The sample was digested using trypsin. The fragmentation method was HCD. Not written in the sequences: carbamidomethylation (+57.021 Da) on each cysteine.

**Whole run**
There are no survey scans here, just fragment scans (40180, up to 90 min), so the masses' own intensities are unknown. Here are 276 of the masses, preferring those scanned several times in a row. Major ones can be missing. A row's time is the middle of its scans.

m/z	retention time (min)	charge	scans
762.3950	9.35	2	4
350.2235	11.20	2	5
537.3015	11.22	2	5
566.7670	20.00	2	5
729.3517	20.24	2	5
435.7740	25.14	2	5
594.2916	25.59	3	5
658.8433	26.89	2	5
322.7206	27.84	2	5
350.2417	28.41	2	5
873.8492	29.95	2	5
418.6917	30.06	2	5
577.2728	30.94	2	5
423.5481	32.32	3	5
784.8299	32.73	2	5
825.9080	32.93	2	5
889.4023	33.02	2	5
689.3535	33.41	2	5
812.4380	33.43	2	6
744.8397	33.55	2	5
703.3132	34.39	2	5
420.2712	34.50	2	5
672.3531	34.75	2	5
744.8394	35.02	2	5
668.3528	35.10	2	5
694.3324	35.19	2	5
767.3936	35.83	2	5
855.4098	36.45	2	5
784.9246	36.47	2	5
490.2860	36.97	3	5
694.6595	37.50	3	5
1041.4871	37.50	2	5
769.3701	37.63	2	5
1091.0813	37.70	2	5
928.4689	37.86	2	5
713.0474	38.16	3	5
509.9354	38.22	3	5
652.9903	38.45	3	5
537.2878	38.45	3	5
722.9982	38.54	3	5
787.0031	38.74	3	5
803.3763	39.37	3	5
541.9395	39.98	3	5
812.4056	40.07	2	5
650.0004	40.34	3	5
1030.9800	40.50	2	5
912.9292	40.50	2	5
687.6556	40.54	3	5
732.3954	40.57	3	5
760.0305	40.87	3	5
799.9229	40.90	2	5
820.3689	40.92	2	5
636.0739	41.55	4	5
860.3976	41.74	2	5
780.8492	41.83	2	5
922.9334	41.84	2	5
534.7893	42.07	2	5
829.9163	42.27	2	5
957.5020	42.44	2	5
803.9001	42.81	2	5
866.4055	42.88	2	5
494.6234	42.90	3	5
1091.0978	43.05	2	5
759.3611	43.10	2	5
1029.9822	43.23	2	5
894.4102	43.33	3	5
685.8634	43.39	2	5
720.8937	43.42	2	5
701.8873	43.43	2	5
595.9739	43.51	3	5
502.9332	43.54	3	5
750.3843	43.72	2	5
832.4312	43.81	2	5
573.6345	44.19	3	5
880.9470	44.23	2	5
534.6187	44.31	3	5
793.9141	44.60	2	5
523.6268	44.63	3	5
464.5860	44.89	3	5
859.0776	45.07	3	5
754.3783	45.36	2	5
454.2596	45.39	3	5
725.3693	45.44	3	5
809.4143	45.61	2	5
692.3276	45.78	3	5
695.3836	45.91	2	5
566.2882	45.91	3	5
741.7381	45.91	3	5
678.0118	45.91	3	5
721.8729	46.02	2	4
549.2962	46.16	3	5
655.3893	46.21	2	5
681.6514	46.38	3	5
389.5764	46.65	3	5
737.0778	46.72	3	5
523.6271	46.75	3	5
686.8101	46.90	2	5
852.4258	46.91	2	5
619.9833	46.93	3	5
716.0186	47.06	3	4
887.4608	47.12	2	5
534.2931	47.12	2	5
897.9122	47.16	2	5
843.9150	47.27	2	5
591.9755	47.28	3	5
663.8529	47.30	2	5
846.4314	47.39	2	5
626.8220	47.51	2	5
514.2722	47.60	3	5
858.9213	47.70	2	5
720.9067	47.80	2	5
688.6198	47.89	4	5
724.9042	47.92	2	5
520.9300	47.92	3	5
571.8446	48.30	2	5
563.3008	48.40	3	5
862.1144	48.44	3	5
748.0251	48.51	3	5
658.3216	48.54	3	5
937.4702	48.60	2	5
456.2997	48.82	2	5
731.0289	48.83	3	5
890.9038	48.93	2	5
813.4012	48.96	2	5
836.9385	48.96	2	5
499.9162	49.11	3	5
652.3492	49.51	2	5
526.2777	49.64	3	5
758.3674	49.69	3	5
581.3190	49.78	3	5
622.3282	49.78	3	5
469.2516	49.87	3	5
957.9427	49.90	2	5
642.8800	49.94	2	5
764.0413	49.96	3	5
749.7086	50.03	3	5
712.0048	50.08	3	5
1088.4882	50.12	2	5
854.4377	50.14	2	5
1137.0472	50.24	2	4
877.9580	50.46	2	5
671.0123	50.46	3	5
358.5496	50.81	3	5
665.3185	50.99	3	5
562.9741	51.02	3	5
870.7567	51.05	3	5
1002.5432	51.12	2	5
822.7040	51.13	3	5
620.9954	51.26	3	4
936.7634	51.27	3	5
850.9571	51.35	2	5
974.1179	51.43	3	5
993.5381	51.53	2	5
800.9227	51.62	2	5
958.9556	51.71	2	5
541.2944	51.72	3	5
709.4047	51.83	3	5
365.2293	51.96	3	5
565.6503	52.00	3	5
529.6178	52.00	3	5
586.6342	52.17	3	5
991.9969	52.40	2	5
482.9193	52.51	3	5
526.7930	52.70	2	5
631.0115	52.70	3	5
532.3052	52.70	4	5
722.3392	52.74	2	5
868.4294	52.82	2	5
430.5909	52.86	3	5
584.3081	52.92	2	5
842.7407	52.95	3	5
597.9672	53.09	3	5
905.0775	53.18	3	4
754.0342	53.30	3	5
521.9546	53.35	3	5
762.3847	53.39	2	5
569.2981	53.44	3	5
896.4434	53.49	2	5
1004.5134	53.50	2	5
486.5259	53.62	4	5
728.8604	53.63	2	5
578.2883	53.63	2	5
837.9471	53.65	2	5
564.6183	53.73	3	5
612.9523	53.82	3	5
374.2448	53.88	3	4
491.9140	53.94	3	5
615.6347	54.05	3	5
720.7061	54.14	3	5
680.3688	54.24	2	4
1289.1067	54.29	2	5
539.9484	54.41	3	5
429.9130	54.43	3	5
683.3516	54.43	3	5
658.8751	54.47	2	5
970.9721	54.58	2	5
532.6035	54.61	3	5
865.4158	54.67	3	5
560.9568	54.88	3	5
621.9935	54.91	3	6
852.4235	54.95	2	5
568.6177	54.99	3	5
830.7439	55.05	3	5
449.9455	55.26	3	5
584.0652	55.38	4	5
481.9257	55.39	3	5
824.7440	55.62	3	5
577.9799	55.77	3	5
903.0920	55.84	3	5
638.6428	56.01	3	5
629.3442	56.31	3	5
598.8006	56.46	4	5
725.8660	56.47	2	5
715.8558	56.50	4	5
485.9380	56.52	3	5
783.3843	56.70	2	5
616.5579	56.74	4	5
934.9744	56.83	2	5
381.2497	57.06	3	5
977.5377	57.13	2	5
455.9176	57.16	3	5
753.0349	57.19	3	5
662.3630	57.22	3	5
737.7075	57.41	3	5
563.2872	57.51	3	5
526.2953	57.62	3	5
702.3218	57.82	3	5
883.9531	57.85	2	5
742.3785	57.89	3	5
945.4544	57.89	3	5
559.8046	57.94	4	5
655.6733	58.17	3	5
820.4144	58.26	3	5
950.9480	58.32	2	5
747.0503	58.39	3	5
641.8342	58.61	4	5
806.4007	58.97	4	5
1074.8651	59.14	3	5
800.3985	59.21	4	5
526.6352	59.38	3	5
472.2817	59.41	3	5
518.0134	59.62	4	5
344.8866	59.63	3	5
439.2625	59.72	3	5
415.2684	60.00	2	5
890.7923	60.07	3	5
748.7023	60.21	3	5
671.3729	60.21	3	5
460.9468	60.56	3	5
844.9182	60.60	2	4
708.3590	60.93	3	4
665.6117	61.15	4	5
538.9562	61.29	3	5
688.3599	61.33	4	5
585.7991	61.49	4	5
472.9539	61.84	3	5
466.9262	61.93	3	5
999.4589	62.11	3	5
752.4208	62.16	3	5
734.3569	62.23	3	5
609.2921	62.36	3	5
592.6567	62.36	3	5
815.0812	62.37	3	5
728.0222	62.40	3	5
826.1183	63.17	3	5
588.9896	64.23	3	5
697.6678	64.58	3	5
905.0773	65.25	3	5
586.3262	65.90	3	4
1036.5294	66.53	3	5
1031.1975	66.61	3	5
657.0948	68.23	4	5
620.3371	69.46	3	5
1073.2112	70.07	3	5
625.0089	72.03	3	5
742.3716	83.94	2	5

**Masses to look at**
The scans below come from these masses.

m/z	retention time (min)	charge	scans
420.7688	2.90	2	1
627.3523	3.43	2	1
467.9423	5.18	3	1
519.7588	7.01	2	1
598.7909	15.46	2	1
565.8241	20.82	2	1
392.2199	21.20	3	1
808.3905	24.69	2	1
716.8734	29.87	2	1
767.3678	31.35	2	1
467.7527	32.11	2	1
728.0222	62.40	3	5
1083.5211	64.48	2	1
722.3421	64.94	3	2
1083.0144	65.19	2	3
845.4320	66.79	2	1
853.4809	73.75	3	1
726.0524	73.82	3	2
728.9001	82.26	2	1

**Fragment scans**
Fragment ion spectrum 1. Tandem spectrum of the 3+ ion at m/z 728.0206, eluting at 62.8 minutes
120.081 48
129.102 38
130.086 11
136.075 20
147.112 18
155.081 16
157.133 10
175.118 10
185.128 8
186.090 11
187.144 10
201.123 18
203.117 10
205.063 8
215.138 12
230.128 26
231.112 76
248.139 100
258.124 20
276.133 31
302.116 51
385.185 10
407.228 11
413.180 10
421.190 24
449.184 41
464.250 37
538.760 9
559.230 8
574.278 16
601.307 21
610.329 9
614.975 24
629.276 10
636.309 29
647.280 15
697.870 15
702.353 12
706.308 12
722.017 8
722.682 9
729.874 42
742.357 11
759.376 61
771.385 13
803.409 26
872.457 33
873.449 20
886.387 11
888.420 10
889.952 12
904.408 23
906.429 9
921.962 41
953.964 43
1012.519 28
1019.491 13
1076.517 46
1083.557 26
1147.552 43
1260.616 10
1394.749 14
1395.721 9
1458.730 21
Best match: QFPGM[+15.9949]FPTIAGM[+15.9949]IGTHGPYK
Match confidence: high
Could also be: n/a
Fragment assignments:
120.081 Imm-F
129.102 y1-H2O
130.086 y1-NH3
136.075 Imm-Y
147.112 y1
155.081 internal PG
157.133 internal IA-CO
185.128 internal IA
187.144 internal TI-CO
205.063 internal GM[+15.9949]
215.138 internal TI
248.139 a2
258.124 b2-H2O
276.133 b2
302.116 internal PGM[+15.9949]
407.228 y3
413.180 b4-NH3
449.184 internal FPGM[+15.9949]
464.250 y4
538.760 y10++
559.230 b5-H2O
574.278 y11++
601.307 y5
636.309 y18+++
647.280 internal PGM[+15.9949]FPT
697.870 y14-CH4SO++
702.353 y6
706.308 b6-H2O
722.017 precursor-H2O+++
729.874 y14++
742.357 y7-NH3
759.376 y7
803.409 y15++
872.457 y8
888.420 b17++
904.408 b8-H2O
921.962 y18-CH4SO++
953.964 y18++
1012.519 y10-CH4SO
1019.491 y9
1076.517 y10
1083.557 y11-CH4SO
1147.552 y11
1260.616 y12
1458.730 y14

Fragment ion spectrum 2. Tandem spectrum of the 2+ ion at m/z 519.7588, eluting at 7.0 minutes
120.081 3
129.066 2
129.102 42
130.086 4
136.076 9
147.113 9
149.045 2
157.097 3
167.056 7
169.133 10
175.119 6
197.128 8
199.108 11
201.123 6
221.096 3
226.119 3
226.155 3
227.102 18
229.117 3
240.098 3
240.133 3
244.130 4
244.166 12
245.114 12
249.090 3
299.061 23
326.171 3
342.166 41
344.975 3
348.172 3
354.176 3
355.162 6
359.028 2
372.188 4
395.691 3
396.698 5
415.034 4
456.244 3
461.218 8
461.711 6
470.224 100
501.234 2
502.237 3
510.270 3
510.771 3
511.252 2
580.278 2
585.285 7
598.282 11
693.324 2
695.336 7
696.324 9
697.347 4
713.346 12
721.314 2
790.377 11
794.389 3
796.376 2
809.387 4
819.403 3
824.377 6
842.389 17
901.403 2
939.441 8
Best match: VPEQDKPPE
Match confidence: high
Could also be: n/a
Fragment assignments:
169.133 a2
197.128 b2
226.155 internal KP
227.102 y2-H2O
244.130 internal DK
245.114 y2
326.171 b3
342.166 y3
348.172 y6-H2O++
355.162 internal PEQ
372.188 internal QDK
461.218 y8-H2O++
461.711 y8-NH3++
470.224 y8++
501.234 internal EQDK
585.285 y5
598.282 internal PEQDK
695.336 y6-H2O
696.324 y6-NH3
697.347 b6
713.346 y6
824.377 y7-H2O
842.389 y7
939.441 y8

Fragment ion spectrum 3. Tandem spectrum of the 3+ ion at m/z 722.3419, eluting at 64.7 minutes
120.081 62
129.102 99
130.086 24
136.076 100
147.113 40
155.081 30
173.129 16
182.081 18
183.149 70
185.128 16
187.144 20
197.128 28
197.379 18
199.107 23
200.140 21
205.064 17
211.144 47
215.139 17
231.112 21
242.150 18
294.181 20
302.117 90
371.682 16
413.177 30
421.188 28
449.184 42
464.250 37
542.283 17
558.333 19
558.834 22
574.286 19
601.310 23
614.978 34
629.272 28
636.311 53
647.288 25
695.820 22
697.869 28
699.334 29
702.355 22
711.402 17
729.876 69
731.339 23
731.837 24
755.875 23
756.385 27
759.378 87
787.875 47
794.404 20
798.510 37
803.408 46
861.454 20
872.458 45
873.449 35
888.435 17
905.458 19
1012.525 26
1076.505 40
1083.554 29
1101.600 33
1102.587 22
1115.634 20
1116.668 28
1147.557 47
Against scan 1, the neutral mass is about 17.04 Da lighter. Recurring here: scan 1's y7, y8, y10, y11, y11++, y14++, y15++ and y18+++.
Best match: [-17.0265]-QFPGM[+15.9949]FPTIAGM[+15.9949]IGTHGPYK
Match confidence: high
Could also be: n/a
Fragment assignments:
120.081 Imm-F
129.102 y1-H2O
130.086 y1-NH3
136.076 Imm-Y
147.113 y1
231.112 a2
242.150 internal IAG
302.117 internal PGM[+15.9949]
371.682 y7-NH3++
413.177 b4
449.184 internal FPGM[+15.9949]
464.250 y4
542.283 y11-CH4SO++
574.286 y11++
601.310 y5
636.311 y18+++
647.288 internal PGM[+15.9949]FPT
702.355 y6
729.876 y14++
759.378 y7
794.404 y15-H2O++
803.408 y15++
872.458 y8
1012.525 y10-CH4SO
1076.505 y10
1083.554 y11-CH4SO
1147.557 y11

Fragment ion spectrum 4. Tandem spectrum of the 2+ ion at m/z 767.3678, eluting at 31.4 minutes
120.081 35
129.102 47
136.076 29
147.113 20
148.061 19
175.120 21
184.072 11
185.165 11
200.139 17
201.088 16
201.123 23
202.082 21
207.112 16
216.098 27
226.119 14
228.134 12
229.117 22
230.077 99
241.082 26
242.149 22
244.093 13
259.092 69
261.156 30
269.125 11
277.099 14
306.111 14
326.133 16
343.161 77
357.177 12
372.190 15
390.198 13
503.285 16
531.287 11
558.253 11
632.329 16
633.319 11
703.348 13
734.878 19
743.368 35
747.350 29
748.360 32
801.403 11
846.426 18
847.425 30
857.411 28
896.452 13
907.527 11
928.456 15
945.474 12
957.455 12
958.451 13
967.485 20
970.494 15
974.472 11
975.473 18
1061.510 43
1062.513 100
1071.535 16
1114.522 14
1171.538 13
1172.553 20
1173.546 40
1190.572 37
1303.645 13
Best match: NDLQSQVDELENK picked at isotope +2
Match confidence: high
Could also be: n/a
Fragment assignments:
129.102 y1-H2O
147.113 y1
202.082 a2
230.077 b2
261.156 y2
326.133 b3-NH3
343.161 b3
357.177 internal DLQ
372.190 y3-H2O
390.198 y3
503.285 y4
558.253 b5
632.329 y5
747.350 y6
748.360 y6 isotope
846.426 y7
847.425 y7 isotope
957.455 y8-NH3
958.451 y8-NH3 isotope
974.472 y8
975.473 y8 isotope
1061.510 y9
1062.513 y9 isotope
1172.553 y10-NH3

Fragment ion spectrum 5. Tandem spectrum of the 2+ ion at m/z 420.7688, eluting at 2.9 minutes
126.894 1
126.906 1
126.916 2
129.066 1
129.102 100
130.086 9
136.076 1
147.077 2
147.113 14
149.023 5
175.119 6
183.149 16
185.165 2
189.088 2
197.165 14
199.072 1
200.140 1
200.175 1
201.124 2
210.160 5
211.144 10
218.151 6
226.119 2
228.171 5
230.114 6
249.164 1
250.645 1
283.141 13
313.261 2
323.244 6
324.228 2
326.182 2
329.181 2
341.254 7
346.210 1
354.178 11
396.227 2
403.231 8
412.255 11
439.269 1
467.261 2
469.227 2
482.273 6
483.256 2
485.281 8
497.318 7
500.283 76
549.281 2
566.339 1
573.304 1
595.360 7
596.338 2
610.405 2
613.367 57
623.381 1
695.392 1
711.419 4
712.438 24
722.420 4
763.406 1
Best match: KVLPGQAK
Match confidence: high
Could also be: n/a
Fragment assignments:
129.102 y1-H2O
130.086 y1-NH3
147.113 y1
200.140 y2-H2O
200.175 a2
201.124 y2-NH3
210.160 b2-H2O
211.144 b2-NH3
218.151 y2
228.171 b2
250.645 y5++
283.141 internal PGQ
313.261 a3
323.244 b3-H2O
324.228 b3-NH3
329.181 y3-NH3
341.254 b3
346.210 y3
354.178 internal PGQA
396.227 internal LPGQ
403.231 y4
412.255 precursor-NH3++
483.256 y5-NH3
500.283 y5
596.338 y6-NH3
613.367 y6
712.438 y7

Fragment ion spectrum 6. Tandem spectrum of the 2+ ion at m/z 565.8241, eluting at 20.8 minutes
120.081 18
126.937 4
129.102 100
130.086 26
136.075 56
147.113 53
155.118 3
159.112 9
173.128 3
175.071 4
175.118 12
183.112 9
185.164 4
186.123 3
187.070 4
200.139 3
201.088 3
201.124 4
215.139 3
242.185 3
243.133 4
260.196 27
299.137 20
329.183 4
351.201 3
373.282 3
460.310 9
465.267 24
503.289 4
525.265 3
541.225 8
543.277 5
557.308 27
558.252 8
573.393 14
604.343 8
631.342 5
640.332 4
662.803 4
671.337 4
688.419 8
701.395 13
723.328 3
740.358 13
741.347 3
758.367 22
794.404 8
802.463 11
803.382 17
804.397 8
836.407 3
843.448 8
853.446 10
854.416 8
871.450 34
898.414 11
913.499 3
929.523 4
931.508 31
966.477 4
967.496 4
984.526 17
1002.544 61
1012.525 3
Best match: KAENDLSLLK
Match confidence: high
Could also be: n/a
Fragment assignments:
129.102 y1-H2O
130.086 y1-NH3
147.113 y1
173.128 internal LS-CO
183.112 b2-NH3
200.139 b2
201.088 internal AE
201.124 internal LS
242.185 y2-H2O
260.196 y2
329.183 b3
373.282 y3
460.310 y4
541.225 b5-NH3
557.308 precursor-NH3++
558.252 b5
573.393 y5
671.337 b6
688.419 y6
740.358 b7-H2O
741.347 b7-NH3
758.367 b7
802.463 y7
853.446 b8-H2O
854.416 b8-NH3
871.450 b8
913.499 y8-H2O
931.508 y8
967.496 b9-NH3
984.526 b9
1002.544 y9

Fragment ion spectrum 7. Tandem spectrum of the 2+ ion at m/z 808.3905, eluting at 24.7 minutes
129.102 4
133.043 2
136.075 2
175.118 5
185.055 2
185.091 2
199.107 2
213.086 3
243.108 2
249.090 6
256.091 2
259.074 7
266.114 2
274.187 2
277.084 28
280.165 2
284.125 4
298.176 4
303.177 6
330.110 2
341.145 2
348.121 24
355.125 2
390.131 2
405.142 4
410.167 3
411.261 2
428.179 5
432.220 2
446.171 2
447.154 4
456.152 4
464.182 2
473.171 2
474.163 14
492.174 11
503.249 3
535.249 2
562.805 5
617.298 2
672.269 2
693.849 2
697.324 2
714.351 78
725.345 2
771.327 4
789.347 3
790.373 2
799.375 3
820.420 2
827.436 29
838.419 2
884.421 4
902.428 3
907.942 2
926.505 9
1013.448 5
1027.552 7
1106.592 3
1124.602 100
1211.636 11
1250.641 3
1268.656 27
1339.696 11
Best match: M[+15.9949]EAGSPTVIPNAEGAR
Match confidence: high
Could also be: n/a
Fragment assignments:
175.118 y1
185.091 internal SP
199.107 internal PT
213.086 b2-CH4SO
249.090 a2
259.074 b2-H2O
277.084 b2
280.165 internal PTV-H2O
284.125 b3-CH4SO
298.176 internal PTV
303.177 y3
330.110 b3-H2O
341.145 b4-CH4SO
348.121 b3
405.142 b4
411.261 internal PTVI
428.179 b5-CH4SO
432.220 y4
464.182 a5
474.163 b5-H2O
492.174 b5
562.805 y11++
617.298 y6
672.269 b7-H2O
697.324 y7-NH3
714.351 y7
725.345 b8-CH4SO
771.327 b8-H2O
789.347 b8
827.436 y8
884.421 b9-H2O
902.428 b9
926.505 y9
1027.552 y10
1106.592 y11-H2O
1124.602 y11
1211.636 y12
1250.641 y13-H2O
1268.656 y13
1339.696 y14

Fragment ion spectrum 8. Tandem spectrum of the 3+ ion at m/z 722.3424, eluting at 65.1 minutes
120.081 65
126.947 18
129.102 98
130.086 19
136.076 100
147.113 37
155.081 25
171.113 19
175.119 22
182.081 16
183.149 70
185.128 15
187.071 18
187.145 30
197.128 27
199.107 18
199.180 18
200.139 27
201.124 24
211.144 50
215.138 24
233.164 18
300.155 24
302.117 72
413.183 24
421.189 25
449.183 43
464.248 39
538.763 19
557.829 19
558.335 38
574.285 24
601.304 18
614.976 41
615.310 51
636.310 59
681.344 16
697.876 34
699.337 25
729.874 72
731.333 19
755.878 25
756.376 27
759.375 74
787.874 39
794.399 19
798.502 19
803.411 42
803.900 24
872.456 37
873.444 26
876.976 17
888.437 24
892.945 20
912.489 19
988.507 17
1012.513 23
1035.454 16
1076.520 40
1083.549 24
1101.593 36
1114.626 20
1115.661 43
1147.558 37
Same precursor as scan 3 and at about the same time. Recurring here: scan 3's y7, y8, y10, y11, y11++, y14++, y15++ and y18+++.
Best match: [-17.0265]-QFPGM[+15.9949]FPTIAGM[+15.9949]IGTHGPYK
Match confidence: high
Could also be: n/a
Fragment assignments:
120.081 Imm-F
129.102 y1-H2O
130.086 y1-NH3
136.076 Imm-Y
147.113 y1
302.117 internal PGM[+15.9949]
413.183 b4
449.183 internal FPGM[+15.9949]
464.248 y4
538.763 y10++
574.285 y11++
601.304 y5
636.310 y18+++
681.344 y13++
697.876 y14-CH4SO++
729.874 y14++
759.375 y7
794.399 y15-H2O++
803.411 y15++
872.456 y8
1076.520 y10
1147.558 y11

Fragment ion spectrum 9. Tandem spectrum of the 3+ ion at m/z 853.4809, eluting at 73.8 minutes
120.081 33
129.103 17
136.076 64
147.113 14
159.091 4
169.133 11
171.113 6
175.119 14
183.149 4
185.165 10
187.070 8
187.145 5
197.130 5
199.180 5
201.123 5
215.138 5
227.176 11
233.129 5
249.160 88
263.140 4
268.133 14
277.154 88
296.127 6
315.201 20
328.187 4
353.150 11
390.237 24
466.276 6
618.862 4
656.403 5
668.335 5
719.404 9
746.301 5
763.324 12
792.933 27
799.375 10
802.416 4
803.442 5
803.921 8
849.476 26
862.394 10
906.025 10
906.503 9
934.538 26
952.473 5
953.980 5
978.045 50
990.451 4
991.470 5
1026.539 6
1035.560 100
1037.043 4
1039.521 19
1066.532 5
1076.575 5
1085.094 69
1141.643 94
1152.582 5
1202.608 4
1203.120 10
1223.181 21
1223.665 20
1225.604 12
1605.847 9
Best match: IYLVDSGLLFNSPYPPLLRPQR
Match confidence: fairly high
Could also be: n/a
Fragment assignments:
120.081 Imm-F
136.076 Imm-Y
171.113 internal GL
175.119 y1
199.180 internal LL-CO
227.176 internal LL
249.160 a2
277.154 b2
328.187 internal LVD
390.237 b3
618.862 y10++
719.404 y12++
792.933 y13++
849.476 y14++
906.025 y15++
934.538 y16++
978.045 y17++
1026.539 y18-H2O++
1035.560 y18++
1076.575 y19-NH3++
1085.094 y19++
1141.643 y20++
1223.181 y21++

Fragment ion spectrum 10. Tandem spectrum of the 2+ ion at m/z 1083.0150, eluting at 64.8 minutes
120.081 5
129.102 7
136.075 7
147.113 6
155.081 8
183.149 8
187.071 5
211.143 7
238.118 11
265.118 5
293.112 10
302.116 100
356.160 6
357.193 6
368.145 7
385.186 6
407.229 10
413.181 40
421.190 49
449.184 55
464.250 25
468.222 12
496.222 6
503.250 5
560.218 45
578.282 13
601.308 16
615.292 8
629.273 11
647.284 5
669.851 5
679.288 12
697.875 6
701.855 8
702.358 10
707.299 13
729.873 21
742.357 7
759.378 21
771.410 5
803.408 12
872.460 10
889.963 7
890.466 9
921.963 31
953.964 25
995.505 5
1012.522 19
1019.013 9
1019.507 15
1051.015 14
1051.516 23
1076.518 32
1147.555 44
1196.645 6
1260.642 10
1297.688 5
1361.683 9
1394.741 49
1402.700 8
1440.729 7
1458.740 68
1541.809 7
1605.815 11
Same neutral mass as scan 8, at another charge and at about the same time. Recurring here: scan 8's y4, y5, y7, y8, y10, y11, y14++ and y15++.
Best match: [-17.0265]-QFPGM[+15.9949]FPTIAGM[+15.9949]IGTHGPYK
Match confidence: high
Could also be: n/a
Fragment assignments:
120.081 Imm-F
129.102 y1-H2O
136.075 Imm-Y
147.113 y1
155.081 internal PG
302.116 internal PGM[+15.9949]
356.160 b3
385.186 a4
407.229 y3
413.181 b4
449.184 internal FPGM[+15.9949]
464.250 y4
496.222 b5-CH4SO
560.218 b5
601.308 y5
647.284 internal PGM[+15.9949]FPT
697.875 y14-CH4SO++
702.358 y6
729.873 y14++
742.357 y7-NH3
759.378 y7
771.410 y15-CH4SO++
803.408 y15++
872.460 y8
921.963 y18-CH4SO++
953.964 y18++
1012.522 y10-CH4SO
1051.015 precursor-CH4SO++
1051.516 precursor-CH4SO++ isotope
1076.518 y10
1147.555 y11
1196.645 y12-CH4SO
1260.642 y12
1297.688 y13-CH4SO
1361.683 y13
1394.741 y14-CH4SO
1440.729 y14-H2O
1458.740 y14
1541.809 y15-CH4SO
1605.815 y15

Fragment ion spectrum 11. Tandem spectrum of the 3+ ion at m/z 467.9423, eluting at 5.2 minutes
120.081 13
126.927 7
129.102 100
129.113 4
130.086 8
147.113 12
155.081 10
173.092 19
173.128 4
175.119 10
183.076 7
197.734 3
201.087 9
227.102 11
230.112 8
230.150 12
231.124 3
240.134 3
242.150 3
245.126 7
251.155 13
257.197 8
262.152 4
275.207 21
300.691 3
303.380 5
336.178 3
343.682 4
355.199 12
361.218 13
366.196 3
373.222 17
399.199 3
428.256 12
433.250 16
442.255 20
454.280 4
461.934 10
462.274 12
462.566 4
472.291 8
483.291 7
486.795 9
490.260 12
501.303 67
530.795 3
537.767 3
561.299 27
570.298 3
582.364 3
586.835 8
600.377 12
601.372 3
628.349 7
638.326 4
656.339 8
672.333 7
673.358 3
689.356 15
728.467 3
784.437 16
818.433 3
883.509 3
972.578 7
Best match: EATKPFKVPEKK
Match confidence: high
Could also be: n/a
Fragment assignments:
120.081 Imm-F
129.102 y1-H2O
130.086 y1-NH3
147.113 y1
173.092 a2
183.076 b2-H2O
201.087 b2
227.102 internal PE
230.150 internal TK
242.150 y4-H2O++
245.126 internal PF
251.155 y4++
257.197 y2-H2O
275.207 y2
300.691 y5++
355.199 internal PEK
373.222 internal KPF
442.255 b8-H2O++
461.934 precursor-H2O+++
462.274 precursor-NH3+++
472.291 internal PFKV
483.291 y4-H2O
486.795 y8++
501.303 y4
582.364 y5-H2O
600.377 y5
601.372 y10++
628.349 b11++
656.339 b6-H2O
728.467 y6
784.437 b7-H2O
883.509 b8-H2O
972.578 y8
Likely also present: AEKHTFQAEVSR [z=3] - y1 175.119, y2 262.152, y3 361.218, y4 490.260, y5 561.299, y6 689.356

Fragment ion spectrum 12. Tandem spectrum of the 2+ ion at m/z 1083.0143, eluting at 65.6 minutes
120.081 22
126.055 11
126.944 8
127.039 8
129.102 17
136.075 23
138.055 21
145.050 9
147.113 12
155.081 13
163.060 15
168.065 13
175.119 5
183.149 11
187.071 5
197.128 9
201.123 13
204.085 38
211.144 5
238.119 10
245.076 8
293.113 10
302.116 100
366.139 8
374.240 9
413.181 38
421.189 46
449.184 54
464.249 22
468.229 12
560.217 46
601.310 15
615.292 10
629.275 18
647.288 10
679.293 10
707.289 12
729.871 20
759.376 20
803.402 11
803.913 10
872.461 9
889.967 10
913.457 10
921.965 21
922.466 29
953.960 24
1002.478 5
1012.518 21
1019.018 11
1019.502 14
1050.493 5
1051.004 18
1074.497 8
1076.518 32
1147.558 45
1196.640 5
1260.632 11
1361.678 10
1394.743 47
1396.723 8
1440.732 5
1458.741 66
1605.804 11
The same precursor as scan 10. Shared peaks include that scan's y11, y12, y13, y14, y14++, y15, y15++ and y18++.
Best match: [-17.0265]-QFPGM[+15.9949]FPTIAGM[+15.9949]IGTHGPYK
Match confidence: high
Could also be: n/a
Fragment assignments:
120.081 Imm-F
129.102 y1-H2O
136.075 Imm-Y
147.113 y1
155.081 internal PG
302.116 internal PGM[+15.9949]
413.181 b4
449.184 internal FPGM[+15.9949]
464.249 y4
560.217 b5
601.310 y5
647.288 internal PGM[+15.9949]FPT
679.293 a6
707.289 b6
729.871 y14++
759.376 y7
803.402 y15++
872.461 y8
921.965 y18-CH4SO++
922.466 y18-CH4SO++ isotope
953.960 y18++
1002.478 y9-NH3
1012.518 y10-CH4SO
1019.502 y9
1074.497 precursor-NH3++
1076.518 y10
1147.558 y11
1196.640 y12-CH4SO
1260.632 y12
1361.678 y13
1394.743 y14-CH4SO
1440.732 y14-H2O
1458.741 y14
1605.804 y15

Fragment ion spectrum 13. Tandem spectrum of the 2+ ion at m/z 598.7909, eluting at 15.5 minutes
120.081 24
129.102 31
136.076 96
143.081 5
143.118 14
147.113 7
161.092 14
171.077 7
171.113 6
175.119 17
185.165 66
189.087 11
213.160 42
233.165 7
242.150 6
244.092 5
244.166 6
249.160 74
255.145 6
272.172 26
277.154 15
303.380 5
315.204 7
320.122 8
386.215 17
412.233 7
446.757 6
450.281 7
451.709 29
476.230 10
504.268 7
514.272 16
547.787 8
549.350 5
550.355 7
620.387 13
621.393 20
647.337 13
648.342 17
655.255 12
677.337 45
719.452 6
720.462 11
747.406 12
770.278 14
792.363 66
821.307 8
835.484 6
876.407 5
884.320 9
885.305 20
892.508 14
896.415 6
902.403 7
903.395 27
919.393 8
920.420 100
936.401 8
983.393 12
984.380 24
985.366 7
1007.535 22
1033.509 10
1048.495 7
Best match: YLQDYQNPR
Match confidence: high
Could also be: n/a
Fragment assignments:
136.076 Imm-Y
175.119 y1
242.150 internal LQ
244.092 internal QD
249.160 a2
255.145 y2-NH3
272.172 y2
277.154 b2
386.215 y3
451.709 y7-H2O++
514.272 y4
677.337 y5
792.363 y6
902.403 y7-H2O
903.395 y7-NH3
920.420 y7
1033.509 y8

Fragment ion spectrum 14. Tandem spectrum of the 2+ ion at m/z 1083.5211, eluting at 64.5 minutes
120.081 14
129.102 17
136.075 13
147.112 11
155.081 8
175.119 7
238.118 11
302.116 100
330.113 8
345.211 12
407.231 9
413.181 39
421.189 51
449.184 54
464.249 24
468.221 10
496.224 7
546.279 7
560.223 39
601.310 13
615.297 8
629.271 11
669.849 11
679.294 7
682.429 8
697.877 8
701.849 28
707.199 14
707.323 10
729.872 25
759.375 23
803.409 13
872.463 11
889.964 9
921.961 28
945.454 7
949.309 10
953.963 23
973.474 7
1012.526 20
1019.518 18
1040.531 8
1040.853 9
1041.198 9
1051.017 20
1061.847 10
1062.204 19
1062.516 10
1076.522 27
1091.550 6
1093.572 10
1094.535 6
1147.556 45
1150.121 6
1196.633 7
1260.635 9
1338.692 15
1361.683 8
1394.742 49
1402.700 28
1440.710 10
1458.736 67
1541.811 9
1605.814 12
Against scan 1, the neutral mass is about 16.01 Da lighter. Recurring here: scan 1's y5, y7, y8, y10, y12, y14, y14++ and y15++.
Best match: QFPGMFPTIAGM[+15.9949]IGTHGPYK
Match confidence: fairly high
Could also be: n/a
Fragment assignments:
120.081 Imm-F
129.102 y1-H2O
136.075 Imm-Y
147.112 y1
407.231 y3
413.181 b4-NH3
464.249 y4
601.310 y5
697.877 y14-CH4SO++
729.872 y14++
759.375 y7
803.409 y15++
872.463 y8
1076.522 y10
1147.556 b11
1196.633 y12-CH4SO
1260.635 y12
1361.683 y13
1394.742 y14-CH4SO
1440.710 y14-H2O
1458.736 y14
1541.811 y15-CH4SO
1605.814 y15

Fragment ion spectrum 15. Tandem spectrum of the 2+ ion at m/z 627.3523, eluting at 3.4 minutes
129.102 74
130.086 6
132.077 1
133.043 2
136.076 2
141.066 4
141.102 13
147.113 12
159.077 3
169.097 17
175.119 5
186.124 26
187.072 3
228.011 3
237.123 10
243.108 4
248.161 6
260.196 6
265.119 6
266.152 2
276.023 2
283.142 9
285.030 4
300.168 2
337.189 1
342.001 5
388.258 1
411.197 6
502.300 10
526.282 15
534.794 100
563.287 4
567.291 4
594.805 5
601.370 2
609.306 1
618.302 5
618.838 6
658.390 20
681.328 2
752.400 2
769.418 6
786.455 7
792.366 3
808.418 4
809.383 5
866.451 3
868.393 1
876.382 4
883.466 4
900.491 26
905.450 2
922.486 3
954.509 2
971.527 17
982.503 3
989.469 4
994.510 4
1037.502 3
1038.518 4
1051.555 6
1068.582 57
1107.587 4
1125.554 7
Best match: GKPANQGVNQLK
Match confidence: high
Could also be: n/a
Fragment assignments:
129.102 y1-H2O
130.086 y1-NH3
147.113 y1
169.097 b2-NH3
186.124 b2
243.108 internal NQ
260.196 y2
266.152 b3-NH3
283.142 internal PAN
337.189 b4-NH3
388.258 y3
411.197 internal PANQ
502.300 y4
526.282 y10-NH3++
534.794 y10++
567.291 internal PANQGV
601.370 y5
618.838 precursor-NH3++
658.390 y6
752.400 b8
769.418 y7-NH3
786.455 y7
866.451 b9
883.466 y8-NH3
900.491 y8
954.509 y9-NH3
971.527 y9
994.510 b10
1051.555 y10-NH3
1068.582 y10
1107.587 b11

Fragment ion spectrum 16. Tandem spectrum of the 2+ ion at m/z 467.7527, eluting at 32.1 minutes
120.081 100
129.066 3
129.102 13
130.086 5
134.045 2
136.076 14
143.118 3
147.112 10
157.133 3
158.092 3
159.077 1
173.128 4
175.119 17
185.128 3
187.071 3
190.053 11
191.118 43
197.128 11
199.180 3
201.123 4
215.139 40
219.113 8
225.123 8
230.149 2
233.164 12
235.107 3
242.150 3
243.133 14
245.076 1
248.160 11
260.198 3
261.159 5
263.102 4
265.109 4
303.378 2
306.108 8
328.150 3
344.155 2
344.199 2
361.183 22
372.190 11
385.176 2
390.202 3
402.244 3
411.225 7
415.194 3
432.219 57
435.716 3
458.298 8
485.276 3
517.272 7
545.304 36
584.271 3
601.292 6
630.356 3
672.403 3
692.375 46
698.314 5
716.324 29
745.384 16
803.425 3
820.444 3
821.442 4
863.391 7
Best match: ELFLAGER
Match confidence: fairly high
Could also be: n/a
Fragment assignments:
120.081 Imm-F
129.066 internal AG
157.133 internal LA-CO
158.092 y1-NH3
159.077 internal GE-CO
175.119 y1
185.128 internal LA
187.071 internal GE
215.139 a2
225.123 b2-H2O
233.164 internal LF-CO
242.150 internal LAG
243.133 b2
261.159 internal LF
344.155 y3-NH3
361.183 y3
372.190 b3-H2O
390.202 b3
415.194 y4-NH3
432.219 y4
485.276 b4-H2O
545.304 y5
692.375 y6

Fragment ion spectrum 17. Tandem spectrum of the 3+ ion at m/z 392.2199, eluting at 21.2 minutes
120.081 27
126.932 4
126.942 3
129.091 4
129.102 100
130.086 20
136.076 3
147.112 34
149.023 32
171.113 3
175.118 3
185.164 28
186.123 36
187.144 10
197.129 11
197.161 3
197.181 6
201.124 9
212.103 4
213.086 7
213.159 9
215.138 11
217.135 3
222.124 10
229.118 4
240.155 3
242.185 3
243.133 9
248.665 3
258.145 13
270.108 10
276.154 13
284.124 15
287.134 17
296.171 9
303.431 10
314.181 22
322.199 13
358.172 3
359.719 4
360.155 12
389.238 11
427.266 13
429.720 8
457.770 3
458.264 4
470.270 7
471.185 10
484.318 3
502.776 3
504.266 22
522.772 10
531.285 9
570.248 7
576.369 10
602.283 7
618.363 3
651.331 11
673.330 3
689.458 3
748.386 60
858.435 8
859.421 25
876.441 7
Best match: LGKQPFDIEK
Match confidence: high
Could also be: n/a
Fragment assignments:
120.081 Imm-F
129.102 y1-H2O
130.086 y1-NH3
147.112 y1
171.113 b2
258.145 y2-H2O
276.154 y2
314.181 internal GKQ
360.155 internal PFD
389.238 y3
427.266 b4
429.720 y7-H2O++
502.776 y8++
504.266 y4
522.772 y9-NH3++
531.285 y9++
602.283 internal PFDIE
651.331 y5
748.386 y6
858.435 y7-H2O
859.421 y7-NH3
876.441 y7

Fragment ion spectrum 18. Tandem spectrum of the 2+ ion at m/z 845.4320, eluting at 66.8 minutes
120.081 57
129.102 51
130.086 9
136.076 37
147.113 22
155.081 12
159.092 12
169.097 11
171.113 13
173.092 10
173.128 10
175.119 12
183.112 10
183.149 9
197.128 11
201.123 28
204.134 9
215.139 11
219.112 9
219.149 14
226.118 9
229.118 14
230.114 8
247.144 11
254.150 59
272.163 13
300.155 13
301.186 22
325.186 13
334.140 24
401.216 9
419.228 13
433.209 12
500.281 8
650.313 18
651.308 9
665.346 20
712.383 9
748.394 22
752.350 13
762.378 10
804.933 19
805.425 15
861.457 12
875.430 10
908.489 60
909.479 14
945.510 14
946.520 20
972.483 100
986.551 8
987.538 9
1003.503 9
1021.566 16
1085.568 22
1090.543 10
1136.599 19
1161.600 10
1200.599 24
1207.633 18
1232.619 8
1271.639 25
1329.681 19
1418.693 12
Best match: ATVFADLPTGM[+15.9949]FYLK
Match confidence: high
Could also be: n/a
Fragment assignments:
120.081 Imm-F
129.102 y1-H2O
130.086 y1-NH3
136.076 Imm-Y
147.113 y1
155.081 b2-H2O
173.092 b2
254.150 b3-H2O
272.163 b3
300.155 internal ADL
334.140 internal FAD
401.216 b4-H2O
419.228 b4
433.209 internal VFAD
875.430 y7
908.489 y8-CH4SO
972.483 y8
1021.566 y9-CH4SO
1085.568 y9
1136.599 y10-CH4SO
1200.599 y10
1207.633 y11-CH4SO
1271.639 y11
1418.693 y12

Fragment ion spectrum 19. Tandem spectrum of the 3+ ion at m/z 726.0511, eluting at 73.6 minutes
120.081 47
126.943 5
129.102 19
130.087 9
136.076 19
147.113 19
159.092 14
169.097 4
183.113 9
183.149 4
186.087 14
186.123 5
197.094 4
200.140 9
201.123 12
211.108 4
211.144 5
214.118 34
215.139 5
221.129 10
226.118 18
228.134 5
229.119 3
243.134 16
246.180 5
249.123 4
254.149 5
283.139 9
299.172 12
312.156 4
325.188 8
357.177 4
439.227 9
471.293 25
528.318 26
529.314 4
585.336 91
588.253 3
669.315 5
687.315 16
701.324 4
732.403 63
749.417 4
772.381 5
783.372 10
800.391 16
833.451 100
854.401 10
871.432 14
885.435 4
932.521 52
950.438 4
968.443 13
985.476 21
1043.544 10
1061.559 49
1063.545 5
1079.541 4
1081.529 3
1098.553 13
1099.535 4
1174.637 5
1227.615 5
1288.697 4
Best match: VNWDTALGNIEKTFGGPQVK picked at isotope +2
Match confidence: high
Could also be: n/a
Fragment assignments:
120.081 Imm-F
129.102 y1-H2O
130.087 y1-NH3
147.113 y1
159.092 Imm-W
186.123 a2
197.094 b2-NH3
200.140 internal NI-CO
214.118 b2
215.139 internal IE-CO
221.129 internal TF-CO
226.118 internal PQ
228.134 internal NI
243.134 internal IE
246.180 y2
249.123 internal TF
283.139 internal GPQ
325.188 internal PQV
357.177 internal NIE
471.293 y4
528.318 y5
585.336 y6
687.315 b6
732.403 y7
783.372 b7-NH3
800.391 b7
833.451 y8

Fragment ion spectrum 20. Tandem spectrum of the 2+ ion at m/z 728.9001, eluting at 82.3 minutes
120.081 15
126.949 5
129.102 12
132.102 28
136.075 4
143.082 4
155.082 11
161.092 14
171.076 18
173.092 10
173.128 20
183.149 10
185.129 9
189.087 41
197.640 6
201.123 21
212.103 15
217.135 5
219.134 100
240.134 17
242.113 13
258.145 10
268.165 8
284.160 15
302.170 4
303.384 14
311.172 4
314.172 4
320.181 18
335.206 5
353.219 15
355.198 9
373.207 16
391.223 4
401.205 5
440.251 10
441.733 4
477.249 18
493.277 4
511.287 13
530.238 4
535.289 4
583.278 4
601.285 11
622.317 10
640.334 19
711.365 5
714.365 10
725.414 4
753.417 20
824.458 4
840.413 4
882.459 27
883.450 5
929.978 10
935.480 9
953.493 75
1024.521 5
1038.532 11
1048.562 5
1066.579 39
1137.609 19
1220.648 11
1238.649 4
Best match: [-17.0265]-QKLSAEIEALATSL
Match confidence: high
Could also be: n/a
Fragment assignments:
132.102 y1
155.082 internal AT-H2O
161.092 internal TS-CO
171.076 internal TS-H2O
173.092 internal AT
185.129 internal AL
189.087 internal TS
201.123 y2-H2O
219.134 y2
240.134 b2
302.170 y3-H2O
314.172 internal AEI
320.181 y3
335.206 b3-H2O
353.219 b3
373.207 y4-H2O
391.223 y4
401.205 internal LSAE
440.251 b4
441.733 b8++
477.249 b9++
493.277 b5-H2O
511.287 b5
622.317 b6-H2O
640.334 b6
753.417 b7
882.459 b8
935.480 b9-H2O
953.493 b9
1048.562 b10-H2O
1066.579 b10
1137.609 b11
1220.648 b12-H2O
1238.649 b12

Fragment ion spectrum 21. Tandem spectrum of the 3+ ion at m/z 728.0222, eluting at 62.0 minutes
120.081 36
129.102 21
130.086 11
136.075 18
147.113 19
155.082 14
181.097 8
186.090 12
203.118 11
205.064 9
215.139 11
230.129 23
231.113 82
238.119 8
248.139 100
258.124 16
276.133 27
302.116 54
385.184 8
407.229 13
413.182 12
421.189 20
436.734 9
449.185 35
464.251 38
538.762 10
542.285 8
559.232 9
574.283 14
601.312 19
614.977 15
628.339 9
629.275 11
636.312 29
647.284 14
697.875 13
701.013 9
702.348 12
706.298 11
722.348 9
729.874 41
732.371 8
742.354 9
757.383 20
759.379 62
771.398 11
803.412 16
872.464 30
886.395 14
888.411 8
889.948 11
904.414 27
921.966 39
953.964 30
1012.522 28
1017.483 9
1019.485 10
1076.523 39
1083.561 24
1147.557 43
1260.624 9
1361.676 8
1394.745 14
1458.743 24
Same precursor as scan 1. Recurring here: that scan's y10++, y11, y11++, y14, y14++, y15++, y18++ and y18+++.
Best match: QFPGM[+15.9949]FPTIAGM[+15.9949]IGTHGPYK
Match confidence: high
Could also be: n/a
Fragment assignments:
120.081 Imm-F
129.102 y1-H2O
130.086 y1-NH3
136.075 Imm-Y
147.113 y1
155.082 internal PG
205.064 internal GM[+15.9949]
215.139 internal TI
248.139 a2
258.124 b2-H2O
276.133 b2
302.116 internal PGM[+15.9949]
407.229 y3
413.182 b4-NH3
436.734 y8++
449.185 internal FPGM[+15.9949]
464.251 y4
538.762 y10++
542.285 y11-CH4SO++
559.232 b5-H2O
574.283 y11++
601.312 y5
636.312 y18+++
647.284 internal PGM[+15.9949]FPT
697.875 y14-CH4SO++
706.298 b6-H2O
722.348 precursor-NH3+++
729.874 y14++
742.354 y7-NH3
759.379 y7
803.412 y15++
872.464 y8
888.411 b17++
921.966 y18-CH4SO++
953.964 y18++
1012.522 y10-CH4SO
1017.483 b9-H2O
1076.523 y10
1083.561 y11-CH4SO
1147.557 y11
1361.676 y13
1394.745 y14-CH4SO
1458.743 y14

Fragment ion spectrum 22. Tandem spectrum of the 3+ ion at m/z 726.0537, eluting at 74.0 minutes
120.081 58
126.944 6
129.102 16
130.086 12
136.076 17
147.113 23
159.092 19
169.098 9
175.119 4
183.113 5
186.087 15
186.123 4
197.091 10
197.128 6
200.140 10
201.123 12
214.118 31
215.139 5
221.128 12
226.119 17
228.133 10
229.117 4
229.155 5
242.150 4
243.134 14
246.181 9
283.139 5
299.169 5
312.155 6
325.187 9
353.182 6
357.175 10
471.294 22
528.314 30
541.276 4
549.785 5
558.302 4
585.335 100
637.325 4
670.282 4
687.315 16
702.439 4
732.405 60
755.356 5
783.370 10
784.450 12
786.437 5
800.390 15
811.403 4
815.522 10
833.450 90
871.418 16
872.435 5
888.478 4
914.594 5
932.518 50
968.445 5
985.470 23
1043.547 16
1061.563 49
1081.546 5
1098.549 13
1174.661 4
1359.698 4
Best match: VNWDTALGNIEKTFGGPQVK picked at isotope +2
Match confidence: fairly high
Could also be: n/a
Fragment assignments:
120.081 Imm-F
129.102 y1-H2O
130.086 y1-NH3
147.113 y1
159.092 Imm-W
186.123 a2
197.091 b2-NH3
200.140 internal NI-CO
214.118 b2
215.139 internal IE-CO
226.119 internal PQ
228.133 internal NI
229.155 y2-NH3
242.150 internal ALG
243.134 internal IE
246.181 y2
283.139 internal GPQ
325.187 internal PQV
357.175 internal NIE
471.294 y4
528.314 y5
585.335 y6
670.282 b6-NH3
687.315 b6
732.405 y7
783.370 b7-NH3
800.390 b7
833.450 y8

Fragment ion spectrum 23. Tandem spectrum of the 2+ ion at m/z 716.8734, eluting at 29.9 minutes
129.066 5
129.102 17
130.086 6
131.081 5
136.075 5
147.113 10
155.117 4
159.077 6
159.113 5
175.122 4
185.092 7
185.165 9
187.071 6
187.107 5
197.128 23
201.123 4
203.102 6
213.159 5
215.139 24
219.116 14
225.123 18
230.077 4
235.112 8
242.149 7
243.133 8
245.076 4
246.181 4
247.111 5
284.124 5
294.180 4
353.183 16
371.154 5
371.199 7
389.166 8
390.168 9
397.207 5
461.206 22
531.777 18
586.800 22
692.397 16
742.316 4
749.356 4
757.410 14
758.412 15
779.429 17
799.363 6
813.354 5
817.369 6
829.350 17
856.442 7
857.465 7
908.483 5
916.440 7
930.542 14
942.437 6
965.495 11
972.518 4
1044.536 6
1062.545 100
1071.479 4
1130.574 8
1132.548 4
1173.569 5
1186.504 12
Best match: EIQPGESPYSVVK
Match confidence: high
Could also be: n/a
Fragment assignments:
129.102 y1-H2O
130.086 y1-NH3
136.075 Imm-Y
147.113 y1
159.077 internal GE-CO
159.113 internal SV-CO
185.092 internal SP
187.071 internal GE
187.107 internal SV
215.139 a2
225.123 b2-H2O
242.149 internal IQ
243.133 b2
246.181 y2
284.124 internal PGE
353.183 b3-H2O
371.154 internal PGES
531.777 y10++
586.800 y11-H2O++
692.397 y6
779.429 y7
965.495 y9
1044.536 y10-H2O
1062.545 y10
1173.569 y11-NH3

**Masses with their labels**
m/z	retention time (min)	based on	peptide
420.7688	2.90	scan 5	KVLPGQAK
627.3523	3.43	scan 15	GKPANQGVNQLK
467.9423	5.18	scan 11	EATKPFKVPEKK
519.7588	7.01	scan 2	VPEQDKPPE
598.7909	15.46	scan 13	YLQDYQNPR
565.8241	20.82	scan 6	KAENDLSLLK
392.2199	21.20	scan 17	LGKQPFDIEK
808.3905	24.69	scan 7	M[+15.9949]EAGSPTVIPNAEGAR
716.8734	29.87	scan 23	EIQPGESPYSVVK
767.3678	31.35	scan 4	NDLQSQVDELENK picked at isotope +2
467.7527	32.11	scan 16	ELFLAGER
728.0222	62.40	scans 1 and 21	QFPGM[+15.9949]FPTIAGM[+15.9949]IGTHGPYK
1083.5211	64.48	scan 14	QFPGMFPTIAGM[+15.9949]IGTHGPYK
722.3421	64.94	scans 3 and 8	[-17.0265]-QFPGM[+15.9949]FPTIAGM[+15.9949]IGTHGPYK
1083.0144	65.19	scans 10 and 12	[-17.0265]-QFPGM[+15.9949]FPTIAGM[+15.9949]IGTHGPYK
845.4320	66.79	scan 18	ATVFADLPTGM[+15.9949]FYLK
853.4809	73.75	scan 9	IYLVDSGLLFNSPYPPLLRPQR
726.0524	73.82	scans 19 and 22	VNWDTALGNIEKTFGGPQVK picked at isotope +2
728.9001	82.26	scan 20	[-17.0265]-QKLSAEIEALATSL